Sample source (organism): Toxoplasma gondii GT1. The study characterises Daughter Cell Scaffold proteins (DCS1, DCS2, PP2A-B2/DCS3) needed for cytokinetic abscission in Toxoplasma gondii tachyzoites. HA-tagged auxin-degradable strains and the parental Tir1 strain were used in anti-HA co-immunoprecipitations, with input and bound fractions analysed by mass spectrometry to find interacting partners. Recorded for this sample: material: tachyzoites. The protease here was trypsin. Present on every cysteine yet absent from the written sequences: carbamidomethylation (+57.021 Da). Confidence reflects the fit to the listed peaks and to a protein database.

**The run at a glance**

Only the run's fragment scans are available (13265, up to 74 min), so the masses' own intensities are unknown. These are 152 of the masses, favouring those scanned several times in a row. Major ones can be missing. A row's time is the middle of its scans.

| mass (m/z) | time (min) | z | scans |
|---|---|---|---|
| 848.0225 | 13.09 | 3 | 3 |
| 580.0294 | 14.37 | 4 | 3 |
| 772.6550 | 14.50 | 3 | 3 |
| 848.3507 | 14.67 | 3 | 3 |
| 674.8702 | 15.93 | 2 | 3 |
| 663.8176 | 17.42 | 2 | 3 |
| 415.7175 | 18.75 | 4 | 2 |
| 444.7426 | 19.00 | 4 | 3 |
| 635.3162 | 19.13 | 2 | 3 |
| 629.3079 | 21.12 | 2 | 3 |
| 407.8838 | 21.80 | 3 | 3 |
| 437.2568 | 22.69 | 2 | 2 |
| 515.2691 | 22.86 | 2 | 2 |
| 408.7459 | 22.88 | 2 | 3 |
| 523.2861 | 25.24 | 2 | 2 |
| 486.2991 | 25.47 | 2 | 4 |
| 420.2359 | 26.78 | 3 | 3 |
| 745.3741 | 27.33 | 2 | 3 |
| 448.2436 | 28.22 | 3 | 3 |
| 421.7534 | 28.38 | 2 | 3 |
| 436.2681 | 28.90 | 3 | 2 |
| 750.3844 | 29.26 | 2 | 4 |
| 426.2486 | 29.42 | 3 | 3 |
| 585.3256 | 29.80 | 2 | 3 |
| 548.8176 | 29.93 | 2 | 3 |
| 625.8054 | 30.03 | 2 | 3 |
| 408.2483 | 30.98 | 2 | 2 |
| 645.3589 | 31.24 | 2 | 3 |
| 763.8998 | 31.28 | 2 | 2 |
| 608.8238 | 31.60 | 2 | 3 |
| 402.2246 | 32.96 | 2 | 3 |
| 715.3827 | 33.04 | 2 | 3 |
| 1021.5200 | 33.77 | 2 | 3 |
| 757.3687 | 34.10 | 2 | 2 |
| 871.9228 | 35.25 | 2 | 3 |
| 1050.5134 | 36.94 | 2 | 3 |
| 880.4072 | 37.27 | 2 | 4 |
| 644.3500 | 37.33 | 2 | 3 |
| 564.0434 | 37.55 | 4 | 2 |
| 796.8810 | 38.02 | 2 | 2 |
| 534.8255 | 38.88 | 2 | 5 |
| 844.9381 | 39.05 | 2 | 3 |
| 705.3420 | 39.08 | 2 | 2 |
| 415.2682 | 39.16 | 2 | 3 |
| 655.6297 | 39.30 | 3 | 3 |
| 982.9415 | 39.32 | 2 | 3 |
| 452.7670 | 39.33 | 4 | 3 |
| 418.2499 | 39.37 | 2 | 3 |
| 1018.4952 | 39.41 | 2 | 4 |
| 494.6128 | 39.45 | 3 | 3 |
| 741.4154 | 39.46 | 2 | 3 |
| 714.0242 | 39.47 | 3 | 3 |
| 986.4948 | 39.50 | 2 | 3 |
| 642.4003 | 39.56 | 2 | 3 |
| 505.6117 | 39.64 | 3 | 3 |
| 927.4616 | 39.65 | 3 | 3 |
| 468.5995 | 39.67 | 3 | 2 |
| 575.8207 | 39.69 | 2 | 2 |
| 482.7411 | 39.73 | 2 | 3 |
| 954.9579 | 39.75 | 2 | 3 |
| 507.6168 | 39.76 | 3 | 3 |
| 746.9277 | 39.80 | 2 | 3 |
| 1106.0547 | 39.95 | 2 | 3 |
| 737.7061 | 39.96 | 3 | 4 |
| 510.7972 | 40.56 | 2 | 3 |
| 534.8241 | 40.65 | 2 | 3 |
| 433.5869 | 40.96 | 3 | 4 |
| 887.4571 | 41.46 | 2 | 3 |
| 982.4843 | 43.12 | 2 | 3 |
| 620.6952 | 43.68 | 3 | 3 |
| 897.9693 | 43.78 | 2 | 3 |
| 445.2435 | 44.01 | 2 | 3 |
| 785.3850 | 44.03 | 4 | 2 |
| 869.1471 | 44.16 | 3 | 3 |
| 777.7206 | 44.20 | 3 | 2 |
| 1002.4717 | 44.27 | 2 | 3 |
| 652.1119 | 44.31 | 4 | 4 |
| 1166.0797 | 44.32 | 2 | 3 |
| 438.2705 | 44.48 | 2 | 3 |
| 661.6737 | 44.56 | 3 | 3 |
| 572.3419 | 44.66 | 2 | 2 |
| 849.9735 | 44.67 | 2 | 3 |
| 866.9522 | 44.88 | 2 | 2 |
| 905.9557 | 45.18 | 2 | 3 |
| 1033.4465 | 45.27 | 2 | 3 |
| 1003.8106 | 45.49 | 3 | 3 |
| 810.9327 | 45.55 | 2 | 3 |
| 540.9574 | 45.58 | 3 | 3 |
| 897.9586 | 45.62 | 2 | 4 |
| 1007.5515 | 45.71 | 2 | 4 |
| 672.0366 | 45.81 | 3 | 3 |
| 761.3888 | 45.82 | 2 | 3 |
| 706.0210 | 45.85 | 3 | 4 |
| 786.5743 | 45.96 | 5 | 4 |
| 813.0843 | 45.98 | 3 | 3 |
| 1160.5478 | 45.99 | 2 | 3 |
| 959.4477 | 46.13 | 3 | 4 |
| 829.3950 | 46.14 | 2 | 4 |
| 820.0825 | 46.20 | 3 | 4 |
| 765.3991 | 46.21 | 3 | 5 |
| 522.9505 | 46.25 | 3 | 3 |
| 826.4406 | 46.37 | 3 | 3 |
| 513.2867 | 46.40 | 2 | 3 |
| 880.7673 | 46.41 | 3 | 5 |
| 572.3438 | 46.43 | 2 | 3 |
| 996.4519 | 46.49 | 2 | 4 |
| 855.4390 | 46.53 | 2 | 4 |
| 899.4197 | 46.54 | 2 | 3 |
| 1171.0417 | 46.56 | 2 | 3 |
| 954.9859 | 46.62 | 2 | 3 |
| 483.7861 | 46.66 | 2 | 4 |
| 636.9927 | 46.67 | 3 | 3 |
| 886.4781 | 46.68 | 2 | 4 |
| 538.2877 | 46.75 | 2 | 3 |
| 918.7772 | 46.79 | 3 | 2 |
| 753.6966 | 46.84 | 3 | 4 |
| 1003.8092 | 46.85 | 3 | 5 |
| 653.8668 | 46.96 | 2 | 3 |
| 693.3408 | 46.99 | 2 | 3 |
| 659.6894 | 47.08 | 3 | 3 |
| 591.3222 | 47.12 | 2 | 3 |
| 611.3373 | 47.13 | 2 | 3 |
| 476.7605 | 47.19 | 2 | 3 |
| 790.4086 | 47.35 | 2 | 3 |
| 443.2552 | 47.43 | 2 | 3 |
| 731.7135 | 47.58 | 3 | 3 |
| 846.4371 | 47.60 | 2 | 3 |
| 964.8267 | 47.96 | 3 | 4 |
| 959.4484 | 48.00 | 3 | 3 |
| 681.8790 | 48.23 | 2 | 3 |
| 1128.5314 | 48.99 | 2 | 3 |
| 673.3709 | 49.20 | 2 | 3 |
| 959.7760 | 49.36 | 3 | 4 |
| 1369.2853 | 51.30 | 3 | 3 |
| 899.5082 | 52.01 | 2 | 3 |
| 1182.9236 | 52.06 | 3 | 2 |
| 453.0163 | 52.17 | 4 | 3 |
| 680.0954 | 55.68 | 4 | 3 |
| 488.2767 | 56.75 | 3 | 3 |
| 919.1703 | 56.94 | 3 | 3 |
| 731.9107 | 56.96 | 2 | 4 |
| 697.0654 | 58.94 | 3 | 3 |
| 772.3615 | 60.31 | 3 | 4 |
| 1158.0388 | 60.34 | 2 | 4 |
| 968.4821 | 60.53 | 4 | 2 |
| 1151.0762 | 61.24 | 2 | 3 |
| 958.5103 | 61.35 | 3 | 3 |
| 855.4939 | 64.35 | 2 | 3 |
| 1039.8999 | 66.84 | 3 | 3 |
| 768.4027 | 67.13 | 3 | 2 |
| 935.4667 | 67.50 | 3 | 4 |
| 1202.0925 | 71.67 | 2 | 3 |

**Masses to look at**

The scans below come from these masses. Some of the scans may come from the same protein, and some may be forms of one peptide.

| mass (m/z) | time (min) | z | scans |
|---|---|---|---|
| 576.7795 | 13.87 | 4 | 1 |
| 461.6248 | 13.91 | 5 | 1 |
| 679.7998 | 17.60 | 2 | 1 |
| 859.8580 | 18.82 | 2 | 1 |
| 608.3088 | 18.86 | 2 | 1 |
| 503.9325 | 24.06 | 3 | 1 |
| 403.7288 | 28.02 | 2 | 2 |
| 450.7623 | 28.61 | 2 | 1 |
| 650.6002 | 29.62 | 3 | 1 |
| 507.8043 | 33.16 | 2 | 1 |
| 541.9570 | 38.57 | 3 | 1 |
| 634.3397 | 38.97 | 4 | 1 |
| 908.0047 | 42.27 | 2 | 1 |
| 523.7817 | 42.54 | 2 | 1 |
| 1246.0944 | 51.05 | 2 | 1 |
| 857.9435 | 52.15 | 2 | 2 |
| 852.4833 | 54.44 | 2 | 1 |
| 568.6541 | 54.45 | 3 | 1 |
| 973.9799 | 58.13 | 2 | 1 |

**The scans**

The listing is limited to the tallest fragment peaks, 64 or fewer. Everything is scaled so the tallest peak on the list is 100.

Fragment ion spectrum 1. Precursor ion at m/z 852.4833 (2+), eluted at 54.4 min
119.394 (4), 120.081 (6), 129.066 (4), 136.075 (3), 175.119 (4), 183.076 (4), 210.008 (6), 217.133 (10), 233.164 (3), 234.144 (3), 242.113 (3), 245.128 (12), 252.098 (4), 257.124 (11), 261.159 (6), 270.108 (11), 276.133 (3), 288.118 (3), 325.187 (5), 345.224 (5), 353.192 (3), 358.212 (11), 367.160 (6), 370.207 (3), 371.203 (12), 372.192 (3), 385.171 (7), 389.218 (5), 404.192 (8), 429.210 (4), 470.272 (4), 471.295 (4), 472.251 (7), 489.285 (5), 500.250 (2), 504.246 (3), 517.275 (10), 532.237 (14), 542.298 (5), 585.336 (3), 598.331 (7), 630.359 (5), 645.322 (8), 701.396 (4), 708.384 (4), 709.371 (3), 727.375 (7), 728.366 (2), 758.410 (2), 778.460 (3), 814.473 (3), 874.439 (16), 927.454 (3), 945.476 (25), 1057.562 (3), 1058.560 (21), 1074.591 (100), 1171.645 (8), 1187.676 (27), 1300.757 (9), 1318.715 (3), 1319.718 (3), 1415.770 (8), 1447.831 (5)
What each peak is:
| m/z | ion |
|---|---|
| 1074.59 | y9 |
| 1187.68 | y10 |
| 257.12 | b3 |
| 517.28 | b5 |
| 1300.76 | y11 |
| 404.19 | b4 |
| 120.08 | F immonium |
| 261.16 | internal-FL |
| 630.36 | b6 |
| 389.22 | internal-QFL |
| 345.22 | y3 |
| 1447.83 | y12 |
| 129.07 | b2 |
| 701.40 | y6 |
| 175.12 | y1 |
| 471.30 | internal-FLLP |
| 1057.56 | y9-NH3 |
| 233.16 | internal-FL-CO |
| 814.47 | y7 |
| 136.08 | Y immonium |
| 276.13 | internal-QF |
| 585.34 | y10-H2O²⁺ |
| 500.25 | b5-NH3 |
Match: GAQFLLPYINLEGIR (confidence 99%)
Source protein: Thioredoxin family Trp26 protein (TGGT1_290260, A0A125YZN5)

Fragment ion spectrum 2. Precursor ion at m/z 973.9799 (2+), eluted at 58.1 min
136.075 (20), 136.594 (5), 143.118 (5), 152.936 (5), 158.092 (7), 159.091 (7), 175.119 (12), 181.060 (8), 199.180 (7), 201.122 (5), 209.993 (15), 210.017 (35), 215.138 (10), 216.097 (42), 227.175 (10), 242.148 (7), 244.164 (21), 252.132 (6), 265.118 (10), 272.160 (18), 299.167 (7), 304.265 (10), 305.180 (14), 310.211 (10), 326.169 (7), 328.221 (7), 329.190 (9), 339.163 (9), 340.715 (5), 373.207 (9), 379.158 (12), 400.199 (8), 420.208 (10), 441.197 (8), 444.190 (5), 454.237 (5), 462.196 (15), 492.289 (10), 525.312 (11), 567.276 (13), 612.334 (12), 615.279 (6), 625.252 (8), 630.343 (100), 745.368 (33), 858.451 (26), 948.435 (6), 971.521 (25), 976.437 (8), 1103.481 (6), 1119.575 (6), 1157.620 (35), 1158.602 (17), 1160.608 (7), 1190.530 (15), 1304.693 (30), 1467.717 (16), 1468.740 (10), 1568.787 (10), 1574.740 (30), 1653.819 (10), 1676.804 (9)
What each peak is:
| m/z | ion |
|---|---|
| 630.34 | y6 |
| 216.10 | b2 |
| 1157.62 | y10 |
| 745.37 | y7 |
| 1304.69 | y11 |
| 858.45 | y8 |
| 971.52 | y9 |
| 136.08 | Y immonium |
| 462.20 | b4-H2O |
| 305.18 | y3 |
| 612.33 | y6-H2O |
| 379.16 | b3 |
| 227.18 | internal-LI |
| 420.21 | y4 |
| 1568.79 | y13 |
| 265.12 | internal-YT |
| 441.20 | internal-DPLD |
| 625.25 | b5-H2O |
| 199.18 | internal-LI-CO |
| 326.17 | internal-IDP |
| 159.09 | W immonium |
Match: SQYTYFWLIDPLDGTK (confidence 99%)
Source protein: 3'(2'),5'-bisphosphate nucleotidase 1 (TGGT1_223672, S7UVX5)

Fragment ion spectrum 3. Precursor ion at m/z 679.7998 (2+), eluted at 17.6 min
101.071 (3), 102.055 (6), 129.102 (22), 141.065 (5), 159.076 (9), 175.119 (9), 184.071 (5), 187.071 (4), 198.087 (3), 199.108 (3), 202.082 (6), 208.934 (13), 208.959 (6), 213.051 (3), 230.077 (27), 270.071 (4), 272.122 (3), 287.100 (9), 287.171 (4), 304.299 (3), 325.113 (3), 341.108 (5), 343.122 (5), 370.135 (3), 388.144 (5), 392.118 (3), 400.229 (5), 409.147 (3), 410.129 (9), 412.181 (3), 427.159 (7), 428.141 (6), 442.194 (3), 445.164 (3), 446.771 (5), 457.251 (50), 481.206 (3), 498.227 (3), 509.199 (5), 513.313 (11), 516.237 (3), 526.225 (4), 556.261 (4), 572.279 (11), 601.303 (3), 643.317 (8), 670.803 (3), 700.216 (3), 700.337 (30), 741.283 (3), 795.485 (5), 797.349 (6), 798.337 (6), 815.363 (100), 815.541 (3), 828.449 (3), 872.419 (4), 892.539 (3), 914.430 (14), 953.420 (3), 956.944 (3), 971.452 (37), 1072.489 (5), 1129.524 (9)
What each peak is:
| m/z | ion |
|---|---|
| 815.36 | y9 |
| 457.25 | y5 |
| 971.45 | y11 |
| 700.34 | y8 |
| 230.08 | b2 |
| 914.43 | y10 |
| 572.28 | y6 |
| 175.12 | y1 |
| 159.08 | internal-GT |
| 287.10 | b3 |
| 1129.52 | y13 |
| 643.32 | y7 |
| 427.16 | b5-H2O |
| 797.35 | y9-H2O |
| 798.34 | y9-NH3 |
| 428.14 | b5-NH3 |
| 202.08 | a2 |
| 400.23 | y4 |
| 141.07 | internal-GT-H2O |
| 388.14 | b4 |
| 556.26 | y13-H2O²⁺ |
| 526.23 | b6-H2O |
| 187.07 | internal-AD |
| 270.07 | b3-NH3 |
| 445.16 | b5 |
| 370.14 | b4-H2O |
| 213.05 | b2-NH3 |
| 272.12 | internal-GVN[+0.9840] |
Match: NDGTGVN[+0.9840]GADGPGAR (confidence 99%)
Source protein: C3H1-type domain-containing protein (TGGT1_308870, S7US37)

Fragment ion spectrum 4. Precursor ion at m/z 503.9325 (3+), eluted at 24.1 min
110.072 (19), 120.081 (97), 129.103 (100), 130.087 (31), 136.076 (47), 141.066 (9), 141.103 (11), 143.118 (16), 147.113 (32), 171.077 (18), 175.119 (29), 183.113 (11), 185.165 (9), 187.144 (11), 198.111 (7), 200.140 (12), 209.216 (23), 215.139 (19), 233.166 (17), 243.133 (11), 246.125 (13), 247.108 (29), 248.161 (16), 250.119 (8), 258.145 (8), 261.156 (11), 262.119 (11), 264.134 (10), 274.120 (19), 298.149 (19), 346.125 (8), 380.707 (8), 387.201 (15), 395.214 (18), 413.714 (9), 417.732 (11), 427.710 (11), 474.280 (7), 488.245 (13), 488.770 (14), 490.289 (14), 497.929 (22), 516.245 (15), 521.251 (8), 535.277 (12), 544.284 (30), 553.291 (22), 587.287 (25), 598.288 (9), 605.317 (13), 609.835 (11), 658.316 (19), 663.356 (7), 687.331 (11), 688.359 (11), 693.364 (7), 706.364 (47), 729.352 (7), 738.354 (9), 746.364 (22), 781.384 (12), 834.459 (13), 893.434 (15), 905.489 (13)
What each peak is:
| m/z | ion |
|---|---|
| 129.10 | y1-H2O |
| 136.08 | Y immonium |
| 706.36 | y6 |
| 147.11 | y1 |
| 130.09 | y1-NH3 |
| 544.28 | y10-H2O²⁺ |
| 587.29 | b5-H2O |
| 553.29 | y10²⁺ |
| 497.93 | parent-H2O³⁺ |
| 658.32 | b6-H2O |
| 274.12 | b2-H2O |
| 248.16 | y2 |
| 516.25 | b4-H2O |
| 387.20 | b3-H2O |
| 488.77 | y9²⁺ |
| 490.29 | y4 |
| 834.46 | y7 |
| 605.32 | y5 |
| 417.73 | y7²⁺ |
| 688.36 | y6-H2O |
| 609.84 | y11²⁺ |
| 264.13 | a2 |
| 346.13 | internal-TDE |
Match: QYIEAAKTDELTK (confidence 99%)
Source protein: Putative carbonyl reductase 1 (TGGT1_290890, S7W4F8)

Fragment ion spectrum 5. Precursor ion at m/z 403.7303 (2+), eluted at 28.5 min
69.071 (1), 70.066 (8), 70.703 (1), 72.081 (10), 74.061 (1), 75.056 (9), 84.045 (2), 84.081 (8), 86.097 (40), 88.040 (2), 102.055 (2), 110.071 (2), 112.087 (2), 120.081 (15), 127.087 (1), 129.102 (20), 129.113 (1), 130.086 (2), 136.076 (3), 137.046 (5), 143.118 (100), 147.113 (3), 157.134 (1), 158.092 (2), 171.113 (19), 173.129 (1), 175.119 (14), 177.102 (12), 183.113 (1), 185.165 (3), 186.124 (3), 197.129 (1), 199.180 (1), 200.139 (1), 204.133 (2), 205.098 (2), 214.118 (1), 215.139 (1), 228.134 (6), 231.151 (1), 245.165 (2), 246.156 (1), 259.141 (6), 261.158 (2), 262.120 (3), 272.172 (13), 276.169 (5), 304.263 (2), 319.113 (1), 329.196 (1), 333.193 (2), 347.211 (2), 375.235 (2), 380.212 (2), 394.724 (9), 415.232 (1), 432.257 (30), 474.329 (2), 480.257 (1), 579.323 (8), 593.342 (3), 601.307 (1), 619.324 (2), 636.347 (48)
What each peak is:
| m/z | ion |
|---|---|
| 143.12 | a2 |
| 636.35 | y6 |
| 86.10 | L/I immonium |
| 432.26 | y4 |
| 171.11 | b2 |
| 120.08 | F immonium |
| 175.12 | y1 |
| 177.10 | internal-GF-CO |
| 72.08 | V immonium |
| 394.72 | parent-H2O²⁺ |
| 579.32 | y5 |
| 228.13 | b3 |
| 259.14 | y2-NH3 |
| 276.17 | y2 |
| 262.12 | internal-GFG |
| 158.09 | y1-NH3 |
| 375.24 | y3 |
| 205.10 | internal-GF |
| 619.32 | y6-NH3 |
| 112.09 | R-NH3 immonium |
| 415.23 | y4-NH3 |
| 129.11 | R immonium |
| 200.14 | a3 |
| 74.06 | T immonium |
Match: GIGFGVTR (confidence 99%)
Source protein: Putative carbonyl reductase 1 (TGGT1_290890, S7W4F8)

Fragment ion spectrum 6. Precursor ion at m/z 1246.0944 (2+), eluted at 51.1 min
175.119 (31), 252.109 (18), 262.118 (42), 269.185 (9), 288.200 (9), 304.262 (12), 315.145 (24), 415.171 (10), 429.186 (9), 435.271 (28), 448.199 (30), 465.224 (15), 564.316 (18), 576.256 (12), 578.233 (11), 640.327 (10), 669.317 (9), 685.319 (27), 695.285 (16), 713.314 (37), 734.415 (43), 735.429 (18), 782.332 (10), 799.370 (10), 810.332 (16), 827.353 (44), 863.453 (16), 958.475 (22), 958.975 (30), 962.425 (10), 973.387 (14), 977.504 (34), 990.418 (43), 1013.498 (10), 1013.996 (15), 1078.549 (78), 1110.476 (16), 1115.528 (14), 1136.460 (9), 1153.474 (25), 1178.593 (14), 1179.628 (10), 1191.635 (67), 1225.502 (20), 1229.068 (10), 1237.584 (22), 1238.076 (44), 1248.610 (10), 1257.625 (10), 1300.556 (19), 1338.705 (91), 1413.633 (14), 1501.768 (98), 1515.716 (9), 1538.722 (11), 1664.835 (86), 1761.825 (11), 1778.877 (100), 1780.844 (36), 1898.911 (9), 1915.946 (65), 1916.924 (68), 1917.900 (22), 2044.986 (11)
What each peak is:
| m/z | ion |
|---|---|
| 1778.88 | y14 |
| 1501.77 | y12 |
| 1338.71 | y11 |
| 1664.84 | y13 |
| 1078.55 | y9 |
| 1191.64 | y10 |
| 1915.95 | y15 |
| 1238.08 | parent-NH3²⁺+i |
| 827.35 | b6 |
| 734.42 | y6 |
| 990.42 | b7 |
| 262.12 | b2 |
| 713.31 | b5 |
| 977.50 | y8 |
| 175.12 | y1 |
| 958.98 | y15²⁺+i |
| 448.20 | b3 |
| 435.27 | y3 |
| 685.32 | a5 |
| 1153.47 | b8 |
| 315.15 | internal-WQ |
| 958.48 | y15²⁺ |
| 1237.58 | parent-NH3²⁺ |
| 1300.56 | b9 |
| 252.11 | internal-HN |
| 564.32 | y4 |
| 863.45 | y7 |
| 810.33 | b6-NH3 |
| 1014.00 | y16-NH3²⁺ |
| 1115.53 | y17²⁺ |
| 1413.63 | b10 |
| 973.39 | b7-NH3 |
| 576.26 | b4 |
| 1761.83 | y14-NH3 |
| 578.23 | internal-HNYY |
| 415.17 | internal-HNY |
| 1013.50 | y16-H2O²⁺ |
| 962.43 | a7 |
| 288.20 | y2 |
| 429.19 | internal-NWQ |
| 1136.46 | b8-NH3 |
| 1898.91 | y15-NH3 |
Match: FNWQHNYYFLTNEGIEFLR (confidence 99%)
Source protein: Ribosomal protein RPS10 (TGGT1_275810, A0A125YIP7)

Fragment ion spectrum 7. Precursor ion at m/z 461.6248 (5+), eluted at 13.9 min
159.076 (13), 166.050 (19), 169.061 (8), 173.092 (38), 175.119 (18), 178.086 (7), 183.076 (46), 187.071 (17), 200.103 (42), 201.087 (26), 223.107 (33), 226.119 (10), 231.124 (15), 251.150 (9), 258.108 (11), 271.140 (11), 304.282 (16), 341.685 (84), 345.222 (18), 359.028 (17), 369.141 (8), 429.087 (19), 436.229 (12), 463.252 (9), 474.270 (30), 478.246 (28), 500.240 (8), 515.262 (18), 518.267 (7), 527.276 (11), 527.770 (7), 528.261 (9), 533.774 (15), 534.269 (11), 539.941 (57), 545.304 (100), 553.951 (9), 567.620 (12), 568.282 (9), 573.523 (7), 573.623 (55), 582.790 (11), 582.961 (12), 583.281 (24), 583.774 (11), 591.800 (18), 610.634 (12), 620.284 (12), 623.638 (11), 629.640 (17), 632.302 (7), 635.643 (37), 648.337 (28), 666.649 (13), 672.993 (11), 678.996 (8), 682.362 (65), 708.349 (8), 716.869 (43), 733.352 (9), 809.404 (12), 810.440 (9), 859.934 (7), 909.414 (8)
What each peak is:
| m/z | ion |
|---|---|
| 545.30 | y5 |
| 341.69 | y6²⁺ |
| 682.36 | y6 |
| 539.94 | y14³⁺ |
| 573.62 | y15³⁺ |
| 183.08 | b2-NH3 |
| 716.87 | y12²⁺ |
| 200.10 | b2 |
| 173.09 | internal-AE-CO |
| 635.64 | y17³⁺ |
| 474.27 | y4 |
| 648.34 | y11²⁺ |
| 478.25 | y12³⁺ |
| 201.09 | internal-AE |
| 583.28 | y10-NH3²⁺ |
| 175.12 | y1 |
| 591.80 | y10²⁺ |
| 345.22 | y3 |
| 187.07 | internal-EG |
| 159.08 | internal-TG |
| 436.23 | internal-GQHL |
| 809.40 | y14²⁺ |
| 527.28 | y9²⁺ |
| 271.14 | b3 |
| 582.79 | y10-H2O²⁺ |
| 258.11 | internal-AEG |
| 251.15 | internal-HL |
| 169.06 | internal-EG-H2O |
| 708.35 | y12-NH3²⁺ |
| 859.93 | y15²⁺ |
| 518.27 | y9-H2O²⁺ |
Match: AQAEGETGQHLEENKHAEVAR (confidence 99%)
Source protein: C3H1-type domain-containing protein (TGGT1_308870, S7US37)

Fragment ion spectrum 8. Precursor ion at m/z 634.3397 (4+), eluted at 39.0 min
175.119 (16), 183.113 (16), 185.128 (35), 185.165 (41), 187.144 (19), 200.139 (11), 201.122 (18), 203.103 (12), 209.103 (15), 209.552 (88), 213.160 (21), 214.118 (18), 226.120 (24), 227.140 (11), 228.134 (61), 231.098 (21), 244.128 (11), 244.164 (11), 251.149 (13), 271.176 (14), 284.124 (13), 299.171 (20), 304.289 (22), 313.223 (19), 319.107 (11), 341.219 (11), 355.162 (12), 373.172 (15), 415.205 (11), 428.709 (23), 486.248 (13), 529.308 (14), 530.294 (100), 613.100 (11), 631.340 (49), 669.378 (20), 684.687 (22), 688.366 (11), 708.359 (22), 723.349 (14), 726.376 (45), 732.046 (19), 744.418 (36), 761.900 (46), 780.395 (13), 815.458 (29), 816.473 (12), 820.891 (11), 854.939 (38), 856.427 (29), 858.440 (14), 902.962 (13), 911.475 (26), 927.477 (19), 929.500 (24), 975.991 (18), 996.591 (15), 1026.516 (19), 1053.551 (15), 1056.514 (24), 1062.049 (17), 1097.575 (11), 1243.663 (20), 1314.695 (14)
What each peak is:
| m/z | ion |
|---|---|
| 530.29 | y5 |
| 228.13 | b3 |
| 631.34 | y6 |
| 761.90 | y15²⁺ |
| 726.38 | y14²⁺ |
| 185.17 | internal-VI-CO |
| 854.94 | y16²⁺ |
| 744.42 | y7 |
| 185.13 | internal-IA |
| 815.46 | y8 |
| 911.48 | y17²⁺ |
| 929.50 | y9 |
| 226.12 | internal-PQ |
| 708.36 | y20³⁺ |
| 684.69 | y19³⁺ |
| 231.10 | internal-TE |
| 213.16 | internal-VI |
| 1243.66 | y12 |
| 299.17 | internal-NAL |
| 1026.52 | y19²⁺ |
| 732.05 | y21³⁺ |
| 313.22 | a4 |
| 975.99 | y18²⁺ |
| 1062.05 | y20²⁺ |
| 1053.55 | y20-NH3²⁺ |
| 373.17 | internal-AATE |
| 209.10 | internal-AH |
| 529.31 | y10²⁺ |
| 1314.70 | y13 |
| 902.96 | y17-NH3²⁺ |
| 203.10 | internal-TE-CO |
| 1097.58 | y21²⁺ |
| 200.14 | a3 |
| 244.13 | internal-DK |
| 341.22 | b4 |
Match: AGVIAATELWAHAADKNALTPQGTK (confidence 99%)
Source protein: Putative carbonyl reductase 1 (TGGT1_290890, S7W4F8)

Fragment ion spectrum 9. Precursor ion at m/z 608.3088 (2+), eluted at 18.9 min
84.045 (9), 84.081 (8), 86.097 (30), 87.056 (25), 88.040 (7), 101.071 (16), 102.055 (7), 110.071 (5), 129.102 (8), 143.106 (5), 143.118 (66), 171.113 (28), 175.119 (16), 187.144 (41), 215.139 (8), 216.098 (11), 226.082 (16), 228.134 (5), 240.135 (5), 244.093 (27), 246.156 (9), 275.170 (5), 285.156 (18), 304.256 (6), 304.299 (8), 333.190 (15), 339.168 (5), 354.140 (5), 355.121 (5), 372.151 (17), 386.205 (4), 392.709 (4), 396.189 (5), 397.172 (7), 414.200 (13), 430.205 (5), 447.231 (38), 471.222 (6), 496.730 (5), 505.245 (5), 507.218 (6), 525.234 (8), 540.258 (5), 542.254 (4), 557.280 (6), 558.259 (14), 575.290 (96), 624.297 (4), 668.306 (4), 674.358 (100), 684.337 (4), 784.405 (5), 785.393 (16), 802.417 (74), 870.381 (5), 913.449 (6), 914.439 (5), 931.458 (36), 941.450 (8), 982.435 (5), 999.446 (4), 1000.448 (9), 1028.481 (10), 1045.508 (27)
What each peak is:
| m/z | ion |
|---|---|
| 674.36 | y6 |
| 575.29 | y5 |
| 802.42 | y7 |
| 143.12 | a2 |
| 447.23 | y4 |
| 931.46 | y8 |
| 86.10 | L/I immonium |
| 171.11 | b2 |
| 1045.51 | y9 |
| 244.09 | internal-NE |
| 87.06 | N immonium |
| 285.16 | b3 |
| 372.15 | internal-NEQ |
| 175.12 | y1 |
| 785.39 | y7-NH3 |
| 101.07 | Q immonium |
| 226.08 | internal-NE-H2O |
| 333.19 | y3 |
| 558.26 | y5-NH3 |
| 414.20 | b4 |
| 216.10 | internal-NE-CO |
| 1028.48 | y9-NH3 |
| 246.16 | y2 |
| 84.05 | E-H2O immonium |
| 525.23 | b5-NH3 |
| 397.17 | b4-NH3 |
| 102.06 | E immonium |
| 913.45 | y8-H2O |
| 471.22 | internal-NEQV |
| 557.28 | y5-H2O |
| 784.41 | y7-H2O |
| 914.44 | y8-NH3 |
| 354.14 | internal-NEQ-H2O |
| 228.13 | internal-LN |
| 430.21 | y4-NH3 |
| 396.19 | b4-H2O |
| 392.71 | y7-H2O²⁺ |
| 542.25 | b5 |
| 624.30 | b6-NH3 |
| 386.21 | a4 |
Match: GLNEQVQNSAR (confidence 99%)
Source protein: Thioredoxin family Trp26 protein (TGGT1_290260, A0A125YZN5)

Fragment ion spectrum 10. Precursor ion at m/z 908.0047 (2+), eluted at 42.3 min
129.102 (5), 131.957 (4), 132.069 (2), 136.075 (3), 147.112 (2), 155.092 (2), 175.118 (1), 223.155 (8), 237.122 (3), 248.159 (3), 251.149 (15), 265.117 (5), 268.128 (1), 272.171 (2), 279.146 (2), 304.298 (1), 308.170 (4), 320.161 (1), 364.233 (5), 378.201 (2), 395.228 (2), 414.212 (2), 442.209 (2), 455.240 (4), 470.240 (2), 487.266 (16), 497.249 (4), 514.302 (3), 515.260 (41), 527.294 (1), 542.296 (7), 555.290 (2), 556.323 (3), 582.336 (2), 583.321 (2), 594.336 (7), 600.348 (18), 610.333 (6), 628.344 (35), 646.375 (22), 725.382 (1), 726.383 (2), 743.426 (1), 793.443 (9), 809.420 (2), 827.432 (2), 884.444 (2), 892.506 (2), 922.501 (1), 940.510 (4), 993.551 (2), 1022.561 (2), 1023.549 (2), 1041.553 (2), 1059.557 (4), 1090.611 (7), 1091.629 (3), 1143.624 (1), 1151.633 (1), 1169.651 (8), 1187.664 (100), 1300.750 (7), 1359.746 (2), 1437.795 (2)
What each peak is:
| m/z | ion |
|---|---|
| 1187.66 | y11 |
| 515.26 | b4 |
| 628.34 | b5 |
| 646.38 | y6 |
| 600.35 | a5 |
| 487.27 | a4 |
| 251.15 | internal-LH |
| 793.44 | y7 |
| 223.16 | internal-LH-CO |
| 1300.75 | y12 |
| 594.34 | y11²⁺ |
| 1090.61 | y10 |
| 542.30 | internal-PPTVF |
| 610.33 | b5-H2O |
| 364.23 | internal-LHL |
| 265.12 | b2 |
| 129.10 | y1-H2O |
| 497.25 | b4-H2O |
| 237.12 | a2 |
| 248.16 | y2 |
| 136.08 | Y immonium |
| 395.23 | internal-PPTV |
| 147.11 | y1 |
| 414.21 | internal-YLH |
| 378.20 | b3 |
| 993.55 | y9 |
| 892.51 | y8 |
| 1437.80 | y13 |
| 1022.56 | b9 |
| 527.29 | internal-YLHL |
Match: TYLHLPPTVFPSTLTK (confidence 99%)
Source protein: Ribosomal protein RPS10 (TGGT1_275810, A0A125YIP7)

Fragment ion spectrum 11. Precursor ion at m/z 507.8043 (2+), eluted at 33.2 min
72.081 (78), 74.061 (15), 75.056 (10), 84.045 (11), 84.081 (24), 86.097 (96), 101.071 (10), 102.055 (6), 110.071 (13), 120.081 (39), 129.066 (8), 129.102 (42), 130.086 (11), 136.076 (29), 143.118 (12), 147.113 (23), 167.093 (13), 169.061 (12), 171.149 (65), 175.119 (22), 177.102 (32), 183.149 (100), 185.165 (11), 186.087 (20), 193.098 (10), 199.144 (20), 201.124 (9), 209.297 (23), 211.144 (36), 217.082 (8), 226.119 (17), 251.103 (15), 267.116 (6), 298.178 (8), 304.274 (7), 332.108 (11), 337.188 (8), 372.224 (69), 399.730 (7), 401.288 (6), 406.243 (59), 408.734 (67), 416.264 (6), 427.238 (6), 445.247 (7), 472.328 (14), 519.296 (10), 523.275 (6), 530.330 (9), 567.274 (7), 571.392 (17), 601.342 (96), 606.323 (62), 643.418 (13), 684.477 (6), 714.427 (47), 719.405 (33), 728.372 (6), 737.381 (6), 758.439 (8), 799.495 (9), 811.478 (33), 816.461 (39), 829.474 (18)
What each peak is:
| m/z | ion |
|---|---|
| 183.15 | internal-PL-CO |
| 86.10 | L/I immonium |
| 72.08 | V immonium |
| 372.22 | y3 |
| 408.73 | y7²⁺ |
| 171.15 | a2 |
| 606.32 | y5 |
| 129.10 | y1-H2O |
| 120.08 | F immonium |
| 816.46 | y7 |
| 211.14 | internal-PL |
| 719.41 | y6 |
| 84.08 | K-NH3 immonium |
| 147.11 | y1 |
| 199.14 | b2 |
| 226.12 | internal-PQ |
| 130.09 | y1-NH3 |
| 84.05 | Q-NH3 immonium |
| 519.30 | y4 |
| 101.07 | Q immonium |
| 201.12 | internal-LS |
| 298.18 | internal-PLS |
| 399.73 | y7-H2O²⁺ |
| 445.25 | internal-PLSF |
Match: VVPLSFPQK (confidence 99%)
Source protein: Putative carbonyl reductase 1 (TGGT1_290890, S7W4F8)

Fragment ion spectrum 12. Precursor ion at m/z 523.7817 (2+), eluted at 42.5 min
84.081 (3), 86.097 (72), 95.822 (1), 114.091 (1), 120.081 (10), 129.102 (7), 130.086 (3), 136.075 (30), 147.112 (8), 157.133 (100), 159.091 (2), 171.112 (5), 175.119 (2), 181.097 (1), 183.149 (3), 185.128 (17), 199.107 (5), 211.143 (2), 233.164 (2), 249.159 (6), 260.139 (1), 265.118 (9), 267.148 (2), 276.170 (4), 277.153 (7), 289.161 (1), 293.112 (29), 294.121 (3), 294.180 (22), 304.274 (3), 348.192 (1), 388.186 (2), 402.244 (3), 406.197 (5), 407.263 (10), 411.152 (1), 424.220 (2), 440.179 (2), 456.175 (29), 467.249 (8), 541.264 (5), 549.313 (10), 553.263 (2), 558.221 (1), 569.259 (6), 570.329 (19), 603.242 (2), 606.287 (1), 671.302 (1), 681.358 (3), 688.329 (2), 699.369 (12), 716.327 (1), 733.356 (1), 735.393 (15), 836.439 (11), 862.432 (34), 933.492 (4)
What each peak is:
| m/z | ion |
|---|---|
| 157.13 | a2 |
| 86.10 | L/I immonium |
| 862.43 | y6 |
| 136.08 | Y immonium |
| 456.18 | internal-YEY |
| 293.11 | internal-YE |
| 294.18 | y2 |
| 570.33 | y4 |
| 185.13 | b2 |
| 699.37 | y5 |
| 407.26 | y3 |
| 120.08 | F immonium |
| 265.12 | internal-YE-CO |
| 147.11 | y1 |
| 129.10 | y1-H2O |
| 277.15 | y2-NH3 |
| 569.26 | internal-IYEY |
| 406.20 | internal-IYE |
| 276.17 | y2-H2O |
| 130.09 | y1-NH3 |
| 84.08 | K-NH3 immonium |
| 681.36 | y5-H2O |
| 553.26 | internal-EYLF |
| 424.22 | internal-YLF |
| 388.19 | internal-IYE-H2O |
| 348.19 | b3 |
Match: AIYEYLFK (confidence 99%)
Source protein: Ribosomal protein RPS10 (TGGT1_275810, A0A125YIP7)
Probable second peptide in the scan: IPTWFLNR [z=2] - y1 175.12, b2 211.14, y2 289.16, y3 402.24, y4 549.31, y5 735.39, y6 836.44, y7 933.49

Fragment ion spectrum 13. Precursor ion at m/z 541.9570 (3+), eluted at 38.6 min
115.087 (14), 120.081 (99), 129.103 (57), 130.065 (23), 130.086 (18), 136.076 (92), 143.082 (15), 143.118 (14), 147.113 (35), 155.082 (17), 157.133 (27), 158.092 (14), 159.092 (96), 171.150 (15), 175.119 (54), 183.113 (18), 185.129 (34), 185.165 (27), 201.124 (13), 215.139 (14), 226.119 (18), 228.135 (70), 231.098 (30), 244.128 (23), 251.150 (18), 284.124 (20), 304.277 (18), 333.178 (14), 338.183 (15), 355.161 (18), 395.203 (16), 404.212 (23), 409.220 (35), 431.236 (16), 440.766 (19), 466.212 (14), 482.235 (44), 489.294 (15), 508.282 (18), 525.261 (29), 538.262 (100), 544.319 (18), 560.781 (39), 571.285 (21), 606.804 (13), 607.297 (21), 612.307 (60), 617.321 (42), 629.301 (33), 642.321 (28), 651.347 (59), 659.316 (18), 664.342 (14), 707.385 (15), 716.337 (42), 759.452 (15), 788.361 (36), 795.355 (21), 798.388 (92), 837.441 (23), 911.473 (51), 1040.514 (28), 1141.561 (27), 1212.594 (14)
Compared with scan 8, the neutral mass is about 910.48 Da lighter. The peaks in common include scan 8's b3. Moved by the same mass, divided by the ion's charge: scan 8's y12 to 333.18 (y3 here), y13 to 404.21 (y4 here), y19²⁺ to 571.29 (y10²⁺ here), y20²⁺ to 606.80 (y11²⁺ here), y21²⁺ to 642.32 (y12²⁺ here).
What each peak is:
| m/z | ion |
|---|---|
| 159.09 | W immonium |
| 798.39 | y7 |
| 228.14 | b3 |
| 612.31 | y6 |
| 129.10 | y1-H2O |
| 911.47 | y8 |
| 147.11 | y1 |
| 1040.51 | y9 |
| 642.32 | y12²⁺ |
| 1141.56 | y10 |
| 244.13 | y2-H2O |
| 404.21 | y4 |
| 571.29 | y10²⁺ |
| 130.09 | y1-NH3 |
| 1212.59 | y11 |
| 333.18 | y3 |
| 606.80 | y11²⁺ |
Match: AGVIAATELWAHAADK (confidence 99%)
Source protein: Putative carbonyl reductase 1 (TGGT1_290890, S7W4F8)
Probable second peptide in the scan: IHSSYAEWLEAYR [z=3] - y1 175.12, b2 251.15, b3 338.18, y3 409.22, y4 538.26, y5 651.35, b6 659.32, b7 788.36

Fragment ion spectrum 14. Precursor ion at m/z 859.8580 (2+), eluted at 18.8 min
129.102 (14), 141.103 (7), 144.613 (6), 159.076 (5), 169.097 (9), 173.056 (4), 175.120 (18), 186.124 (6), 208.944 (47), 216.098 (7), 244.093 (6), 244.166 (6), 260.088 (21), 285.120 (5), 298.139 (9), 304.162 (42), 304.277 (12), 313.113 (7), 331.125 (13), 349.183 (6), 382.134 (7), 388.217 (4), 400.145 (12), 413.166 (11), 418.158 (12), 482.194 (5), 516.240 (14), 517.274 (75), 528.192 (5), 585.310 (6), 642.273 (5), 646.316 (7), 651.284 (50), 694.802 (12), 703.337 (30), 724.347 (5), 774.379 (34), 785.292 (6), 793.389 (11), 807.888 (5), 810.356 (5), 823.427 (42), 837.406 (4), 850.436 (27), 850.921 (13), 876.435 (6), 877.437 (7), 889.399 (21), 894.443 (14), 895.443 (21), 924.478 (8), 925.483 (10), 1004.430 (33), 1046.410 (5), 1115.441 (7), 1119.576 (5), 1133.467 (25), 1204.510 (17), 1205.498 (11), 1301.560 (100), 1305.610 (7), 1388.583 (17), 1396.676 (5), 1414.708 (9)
What each peak is:
| m/z | ion |
|---|---|
| 1301.56 | y13 |
| 517.27 | y5 |
| 651.28 | y13²⁺ |
| 774.38 | y8 |
| 1004.43 | y10 |
| 703.34 | y7 |
| 1133.47 | y11 |
| 889.40 | y9 |
| 260.09 | b3 |
| 175.12 | y1 |
| 1388.58 | y14 |
| 1204.51 | y12 |
| 331.13 | b4 |
| 400.15 | b5-H2O |
| 694.80 | y14²⁺ |
| 418.16 | b5 |
| 413.17 | internal-PAED |
| 169.10 | internal-PA |
| 298.14 | internal-PAE |
| 646.32 | y6 |
| 313.11 | b4-H2O |
| 216.10 | internal-GAS |
| 141.10 | internal-PA-CO |
| 244.09 | internal-DGA |
| 349.18 | y3 |
| 642.27 | y13-H2O²⁺ |
| 159.08 | internal-AS |
| 528.19 | internal-PAEDD |
| 173.06 | internal-DG |
Match: SDGASPAEDDAGEPASSR (confidence 99%)
Source protein: CBF/Mak21 family protein (TGGT1_319658, S7VSW5)

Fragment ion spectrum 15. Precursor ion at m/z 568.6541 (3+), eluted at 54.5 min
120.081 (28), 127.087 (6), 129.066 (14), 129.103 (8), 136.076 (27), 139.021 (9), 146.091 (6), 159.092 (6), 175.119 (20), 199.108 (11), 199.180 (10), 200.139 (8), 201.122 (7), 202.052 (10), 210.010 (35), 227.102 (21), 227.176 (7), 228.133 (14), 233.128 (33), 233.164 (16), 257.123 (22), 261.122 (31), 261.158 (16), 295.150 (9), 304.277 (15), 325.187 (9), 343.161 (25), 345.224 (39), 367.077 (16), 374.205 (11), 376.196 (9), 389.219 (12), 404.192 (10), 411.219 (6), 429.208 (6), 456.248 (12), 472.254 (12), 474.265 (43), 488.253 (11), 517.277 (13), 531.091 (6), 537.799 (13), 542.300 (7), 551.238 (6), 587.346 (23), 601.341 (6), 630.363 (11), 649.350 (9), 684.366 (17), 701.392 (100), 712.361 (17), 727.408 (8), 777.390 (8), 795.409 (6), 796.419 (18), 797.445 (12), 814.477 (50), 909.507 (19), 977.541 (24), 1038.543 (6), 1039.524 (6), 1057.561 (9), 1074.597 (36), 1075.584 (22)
Same neutral mass as scan 1, in a different charge state and at about the same time. Recurring here: that scan's b4, b5, b6, y1, y3, y6, y7 and y9.
What each peak is:
| m/z | ion |
|---|---|
| 701.39 | y6 |
| 814.48 | y7 |
| 474.27 | y4 |
| 345.22 | y3 |
| 1074.60 | y9 |
| 233.13 | internal-PY-CO |
| 261.12 | internal-PY |
| 120.08 | F immonium |
| 136.08 | Y immonium |
| 977.54 | y8 |
| 587.35 | y5 |
| 257.12 | b3 |
| 175.12 | y1 |
| 684.37 | y6-NH3 |
| 261.16 | internal-FL |
| 233.16 | internal-FL-CO |
| 228.13 | internal-IN |
| 129.07 | b2 |
| 517.28 | b5 |
| 537.80 | y9²⁺ |
| 797.45 | y7-NH3 |
| 389.22 | internal-QFL |
| 456.25 | y4-H2O |
| 374.21 | internal-LPY |
| 630.36 | b6 |
| 488.25 | internal-PYIN |
| 404.19 | b4 |
| 199.18 | internal-LL-CO |
| 376.20 | a4 |
| 1057.56 | y9-NH3 |
| 200.14 | internal-IN-CO |
| 727.41 | b7 |
| 227.18 | internal-LL |
Match: GAQFLLPYINLEGIR (confidence 99%)
Source protein: Thioredoxin family Trp26 protein (TGGT1_290260, A0A125YZN5)

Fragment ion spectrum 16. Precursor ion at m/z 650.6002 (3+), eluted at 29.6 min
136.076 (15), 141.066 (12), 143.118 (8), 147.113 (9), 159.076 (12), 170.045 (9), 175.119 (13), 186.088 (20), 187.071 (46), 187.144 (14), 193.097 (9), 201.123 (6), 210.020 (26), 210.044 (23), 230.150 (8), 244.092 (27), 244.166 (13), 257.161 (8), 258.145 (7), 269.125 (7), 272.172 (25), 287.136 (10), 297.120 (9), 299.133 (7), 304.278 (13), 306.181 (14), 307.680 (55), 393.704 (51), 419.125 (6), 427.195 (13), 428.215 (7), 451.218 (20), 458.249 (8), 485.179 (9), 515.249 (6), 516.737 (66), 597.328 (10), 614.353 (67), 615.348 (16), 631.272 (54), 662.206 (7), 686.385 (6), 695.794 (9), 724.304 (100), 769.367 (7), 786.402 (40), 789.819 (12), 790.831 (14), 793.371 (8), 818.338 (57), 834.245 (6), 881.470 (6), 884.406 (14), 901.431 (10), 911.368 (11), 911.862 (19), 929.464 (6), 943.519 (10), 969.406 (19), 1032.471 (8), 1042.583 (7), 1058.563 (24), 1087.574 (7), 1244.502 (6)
What each peak is:
| m/z | ion |
|---|---|
| 724.30 | y13²⁺ |
| 614.35 | y4 |
| 516.74 | y8²⁺ |
| 818.34 | y15²⁺ |
| 307.68 | y4²⁺ |
| 631.27 | y11²⁺ |
| 393.70 | y6²⁺ |
| 187.07 | internal-GE |
| 786.40 | y6 |
| 244.09 | internal-GEG |
| 272.17 | y2 |
| 451.22 | y7²⁺ |
| 186.09 | b3 |
| 911.86 | y17²⁺+i |
| 884.41 | y7-NH3 |
| 175.12 | y1 |
| 159.08 | internal-GE-CO |
| 789.82 | y14²⁺ |
| 911.37 | y17²⁺ |
| 901.43 | y7 |
| 597.33 | y4-NH3 |
| 485.18 | b6-H2O |
| 297.12 | b4-H2O |
| 695.79 | y12²⁺ |
| 1032.47 | y8 |
| 769.37 | y6-NH3 |
| 419.13 | internal-GDMN[+0.9840] |
| 1244.50 | y11-NH3 |
Match: GAGEGMGEGGDMN[+0.9840]GDWRPR (confidence 99%)
Source protein: Ribosomal protein RPS10 (TGGT1_275810, A0A125YIP7)

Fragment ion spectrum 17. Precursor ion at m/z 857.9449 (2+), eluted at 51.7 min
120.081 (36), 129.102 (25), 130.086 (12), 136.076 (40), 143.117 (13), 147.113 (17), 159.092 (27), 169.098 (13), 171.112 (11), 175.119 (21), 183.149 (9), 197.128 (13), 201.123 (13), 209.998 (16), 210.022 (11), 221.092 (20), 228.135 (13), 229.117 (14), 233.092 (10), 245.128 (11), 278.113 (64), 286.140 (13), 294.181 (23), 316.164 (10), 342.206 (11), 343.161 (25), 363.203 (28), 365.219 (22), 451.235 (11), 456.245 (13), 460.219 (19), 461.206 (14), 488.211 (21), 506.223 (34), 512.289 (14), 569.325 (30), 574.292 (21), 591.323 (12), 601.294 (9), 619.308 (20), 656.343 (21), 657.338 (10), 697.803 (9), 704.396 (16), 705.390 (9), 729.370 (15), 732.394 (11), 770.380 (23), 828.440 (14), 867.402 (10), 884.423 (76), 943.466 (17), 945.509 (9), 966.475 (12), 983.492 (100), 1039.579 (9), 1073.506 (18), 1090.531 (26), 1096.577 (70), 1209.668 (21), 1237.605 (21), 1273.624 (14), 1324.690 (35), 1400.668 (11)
What each peak is:
| m/z | ion |
|---|---|
| 983.49 | y9 |
| 884.42 | y8 |
| 1096.58 | y10 |
| 278.11 | b3 |
| 136.08 | Y immonium |
| 120.08 | F immonium |
| 1324.69 | y12 |
| 506.22 | b5 |
| 343.16 | internal-GGLD |
| 129.10 | y1-H2O |
| 770.38 | y7 |
| 294.18 | y2 |
| 365.22 | y3 |
| 656.34 | y6 |
| 1209.67 | y11 |
| 488.21 | b5-H2O |
| 619.31 | b6 |
| 221.09 | b2 |
| 147.11 | y1 |
| 704.40 | a7 |
| 512.29 | y4 |
| 229.12 | internal-LD |
| 228.14 | internal-GGL |
| 286.14 | internal-GLD |
| 201.12 | internal-LD-CO |
| 143.12 | internal-GL-CO |
| 966.48 | y9-NH3 |
| 130.09 | y1-NH3 |
| 171.11 | internal-GL |
| 732.39 | b7 |
| 867.40 | y8-NH3 |
| 945.51 | b9 |
| 601.29 | b6-H2O |
Match: YGGLDLLVNNSGFAFK (confidence 99%)
Source protein: Putative carbonyl reductase 1 (TGGT1_290890, S7W4F8)

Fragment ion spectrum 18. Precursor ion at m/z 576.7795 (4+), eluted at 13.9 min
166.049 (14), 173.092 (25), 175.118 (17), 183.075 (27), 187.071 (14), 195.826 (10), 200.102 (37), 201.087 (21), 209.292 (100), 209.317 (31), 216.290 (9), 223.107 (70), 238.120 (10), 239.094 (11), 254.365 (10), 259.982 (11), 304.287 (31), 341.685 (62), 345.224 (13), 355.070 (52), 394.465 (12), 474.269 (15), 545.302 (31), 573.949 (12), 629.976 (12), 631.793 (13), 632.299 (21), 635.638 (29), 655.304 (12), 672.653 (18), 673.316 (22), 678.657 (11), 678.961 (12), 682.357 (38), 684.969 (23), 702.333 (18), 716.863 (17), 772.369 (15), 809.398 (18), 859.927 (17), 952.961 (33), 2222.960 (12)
The same neutral mass as scan 7, in a different charge state and at about the same time. The peaks in common include scan 7's y4, y5, y6, y6²⁺, y12²⁺, y14²⁺, y15²⁺ and y17³⁺.
What each peak is:
| m/z | ion |
|---|---|
| 341.69 | y6²⁺ |
| 682.36 | y6 |
| 200.10 | b2 |
| 952.96 | y17²⁺ |
| 545.30 | y5 |
| 635.64 | y17³⁺ |
| 183.08 | b2-NH3 |
| 173.09 | internal-AE-CO |
| 201.09 | internal-AE |
| 702.33 | y19³⁺ |
| 809.40 | y14²⁺ |
| 716.86 | y12²⁺ |
| 859.93 | y15²⁺ |
| 175.12 | y1 |
| 772.37 | y13-NH3²⁺ |
| 474.27 | y4 |
| 187.07 | internal-EG |
| 345.22 | y3 |
| 678.66 | y18³⁺ |
Match: AQAEGETGQHLEENKHAEVAR (confidence 99%)
Source protein: C3H1-type domain-containing protein (TGGT1_308870, S7US37)

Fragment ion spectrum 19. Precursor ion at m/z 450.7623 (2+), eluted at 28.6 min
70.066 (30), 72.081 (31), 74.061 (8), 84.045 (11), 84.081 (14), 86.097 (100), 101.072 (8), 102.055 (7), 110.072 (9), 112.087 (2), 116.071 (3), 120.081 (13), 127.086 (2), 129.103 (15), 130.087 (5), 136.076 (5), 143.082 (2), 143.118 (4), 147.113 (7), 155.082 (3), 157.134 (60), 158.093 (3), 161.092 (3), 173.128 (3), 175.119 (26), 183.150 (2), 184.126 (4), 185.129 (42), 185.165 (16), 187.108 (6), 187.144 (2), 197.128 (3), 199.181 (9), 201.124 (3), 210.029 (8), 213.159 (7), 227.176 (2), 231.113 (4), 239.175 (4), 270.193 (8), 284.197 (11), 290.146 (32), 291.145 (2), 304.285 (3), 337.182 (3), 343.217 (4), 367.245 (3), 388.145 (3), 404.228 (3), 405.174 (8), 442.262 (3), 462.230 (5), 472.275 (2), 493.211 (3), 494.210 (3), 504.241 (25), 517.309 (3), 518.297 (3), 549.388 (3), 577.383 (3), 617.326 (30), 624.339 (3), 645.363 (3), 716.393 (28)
What each peak is:
| m/z | ion |
|---|---|
| 86.10 | L/I immonium |
| 157.13 | a2 |
| 185.13 | b2 |
| 290.15 | y2 |
| 72.08 | V immonium |
| 617.33 | y5 |
| 716.39 | y6 |
| 175.12 | y1 |
| 504.24 | y4 |
| 185.17 | internal-IV-CO |
| 284.20 | b3 |
| 405.17 | y3 |
| 213.16 | internal-IV |
| 158.09 | y1-NH3 |
| 388.15 | y3-NH3 |
| 112.09 | R-NH3 immonium |
Match: AIVLVDDR (confidence 99%)
Source protein: C3H1-type domain-containing protein (TGGT1_308870, S7US37)

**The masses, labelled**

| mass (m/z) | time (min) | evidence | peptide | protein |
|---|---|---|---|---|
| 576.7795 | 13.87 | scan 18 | AQAEGETGQHLEENKHAEVAR | C3H1-type domain-containing protein (S7US37) |
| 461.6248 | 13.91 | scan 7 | AQAEGETGQHLEENKHAEVAR | C3H1-type domain-containing protein (S7US37) |
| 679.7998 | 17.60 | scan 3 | NDGTGVN[+0.9840]GADGPGAR | C3H1-type domain-containing protein (S7US37) |
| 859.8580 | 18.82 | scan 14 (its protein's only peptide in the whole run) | SDGASPAEDDAGEPASSR | CBF/Mak21 family protein (S7VSW5) (rests on one peptide) |
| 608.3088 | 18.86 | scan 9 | GLNEQVQNSAR | Thioredoxin family Trp26 protein (A0A125YZN5) |
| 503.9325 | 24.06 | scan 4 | QYIEAAKTDELTK | Putative carbonyl reductase 1 (S7W4F8) |
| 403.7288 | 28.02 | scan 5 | GIGFGVTR | Putative carbonyl reductase 1 (S7W4F8) |
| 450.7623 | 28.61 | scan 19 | AIVLVDDR | C3H1-type domain-containing protein (S7US37) |
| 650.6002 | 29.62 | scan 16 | GAGEGMGEGGDMN[+0.9840]GDWRPR | Ribosomal protein RPS10 (A0A125YIP7) |
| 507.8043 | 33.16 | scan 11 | VVPLSFPQK | Putative carbonyl reductase 1 (S7W4F8) |
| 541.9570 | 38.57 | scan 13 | AGVIAATELWAHAADK | Putative carbonyl reductase 1 (S7W4F8) |
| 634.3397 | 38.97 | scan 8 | AGVIAATELWAHAADKNALTPQGTK | Putative carbonyl reductase 1 (S7W4F8) |
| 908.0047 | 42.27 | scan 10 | TYLHLPPTVFPSTLTK | Ribosomal protein RPS10 (A0A125YIP7) |
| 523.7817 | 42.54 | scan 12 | AIYEYLFK | Ribosomal protein RPS10 (A0A125YIP7) |
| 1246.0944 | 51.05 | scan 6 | FNWQHNYYFLTNEGIEFLR | Ribosomal protein RPS10 (A0A125YIP7) |
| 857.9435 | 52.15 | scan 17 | YGGLDLLVNNSGFAFK | Putative carbonyl reductase 1 (S7W4F8) |
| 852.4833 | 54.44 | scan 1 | GAQFLLPYINLEGIR | Thioredoxin family Trp26 protein (A0A125YZN5) |
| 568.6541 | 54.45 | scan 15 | GAQFLLPYINLEGIR | Thioredoxin family Trp26 protein (A0A125YZN5) |
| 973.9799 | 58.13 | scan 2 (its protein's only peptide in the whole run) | SQYTYFWLIDPLDGTK | 3'(2'),5'-bisphosphate nucleotidase 1 (S7UVX5) (rests on one peptide) |

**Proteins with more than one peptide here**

- Scans 1, 9 and 15: 2 peptides of Thioredoxin family Trp26 protein (TGGT1_290260, A0A125YZN5). These scans cover residues 19-44 of its 208 residues.
- Scans 3, 7, 18 and 19: 3 peptides of C3H1-type domain-containing protein (TGGT1_308870, S7US37). These scans cover residues 321-328 and 333-368 of its 693 residues.
- Scans 4, 5, 8, 11, 13 and 17: 6 peptides of Putative carbonyl reductase 1 (TGGT1_290890, S7W4F8). These scans cover residues 120-127, 190-205, 283-295, 308-332 and 386-394 of its 411 residues.
- Scans 6, 10, 12 and 16: 4 peptides of Ribosomal protein RPS10 (TGGT1_275810, A0A125YIP7). These scans cover residues 18-25, 67-101 and 110-128 of its 152 residues.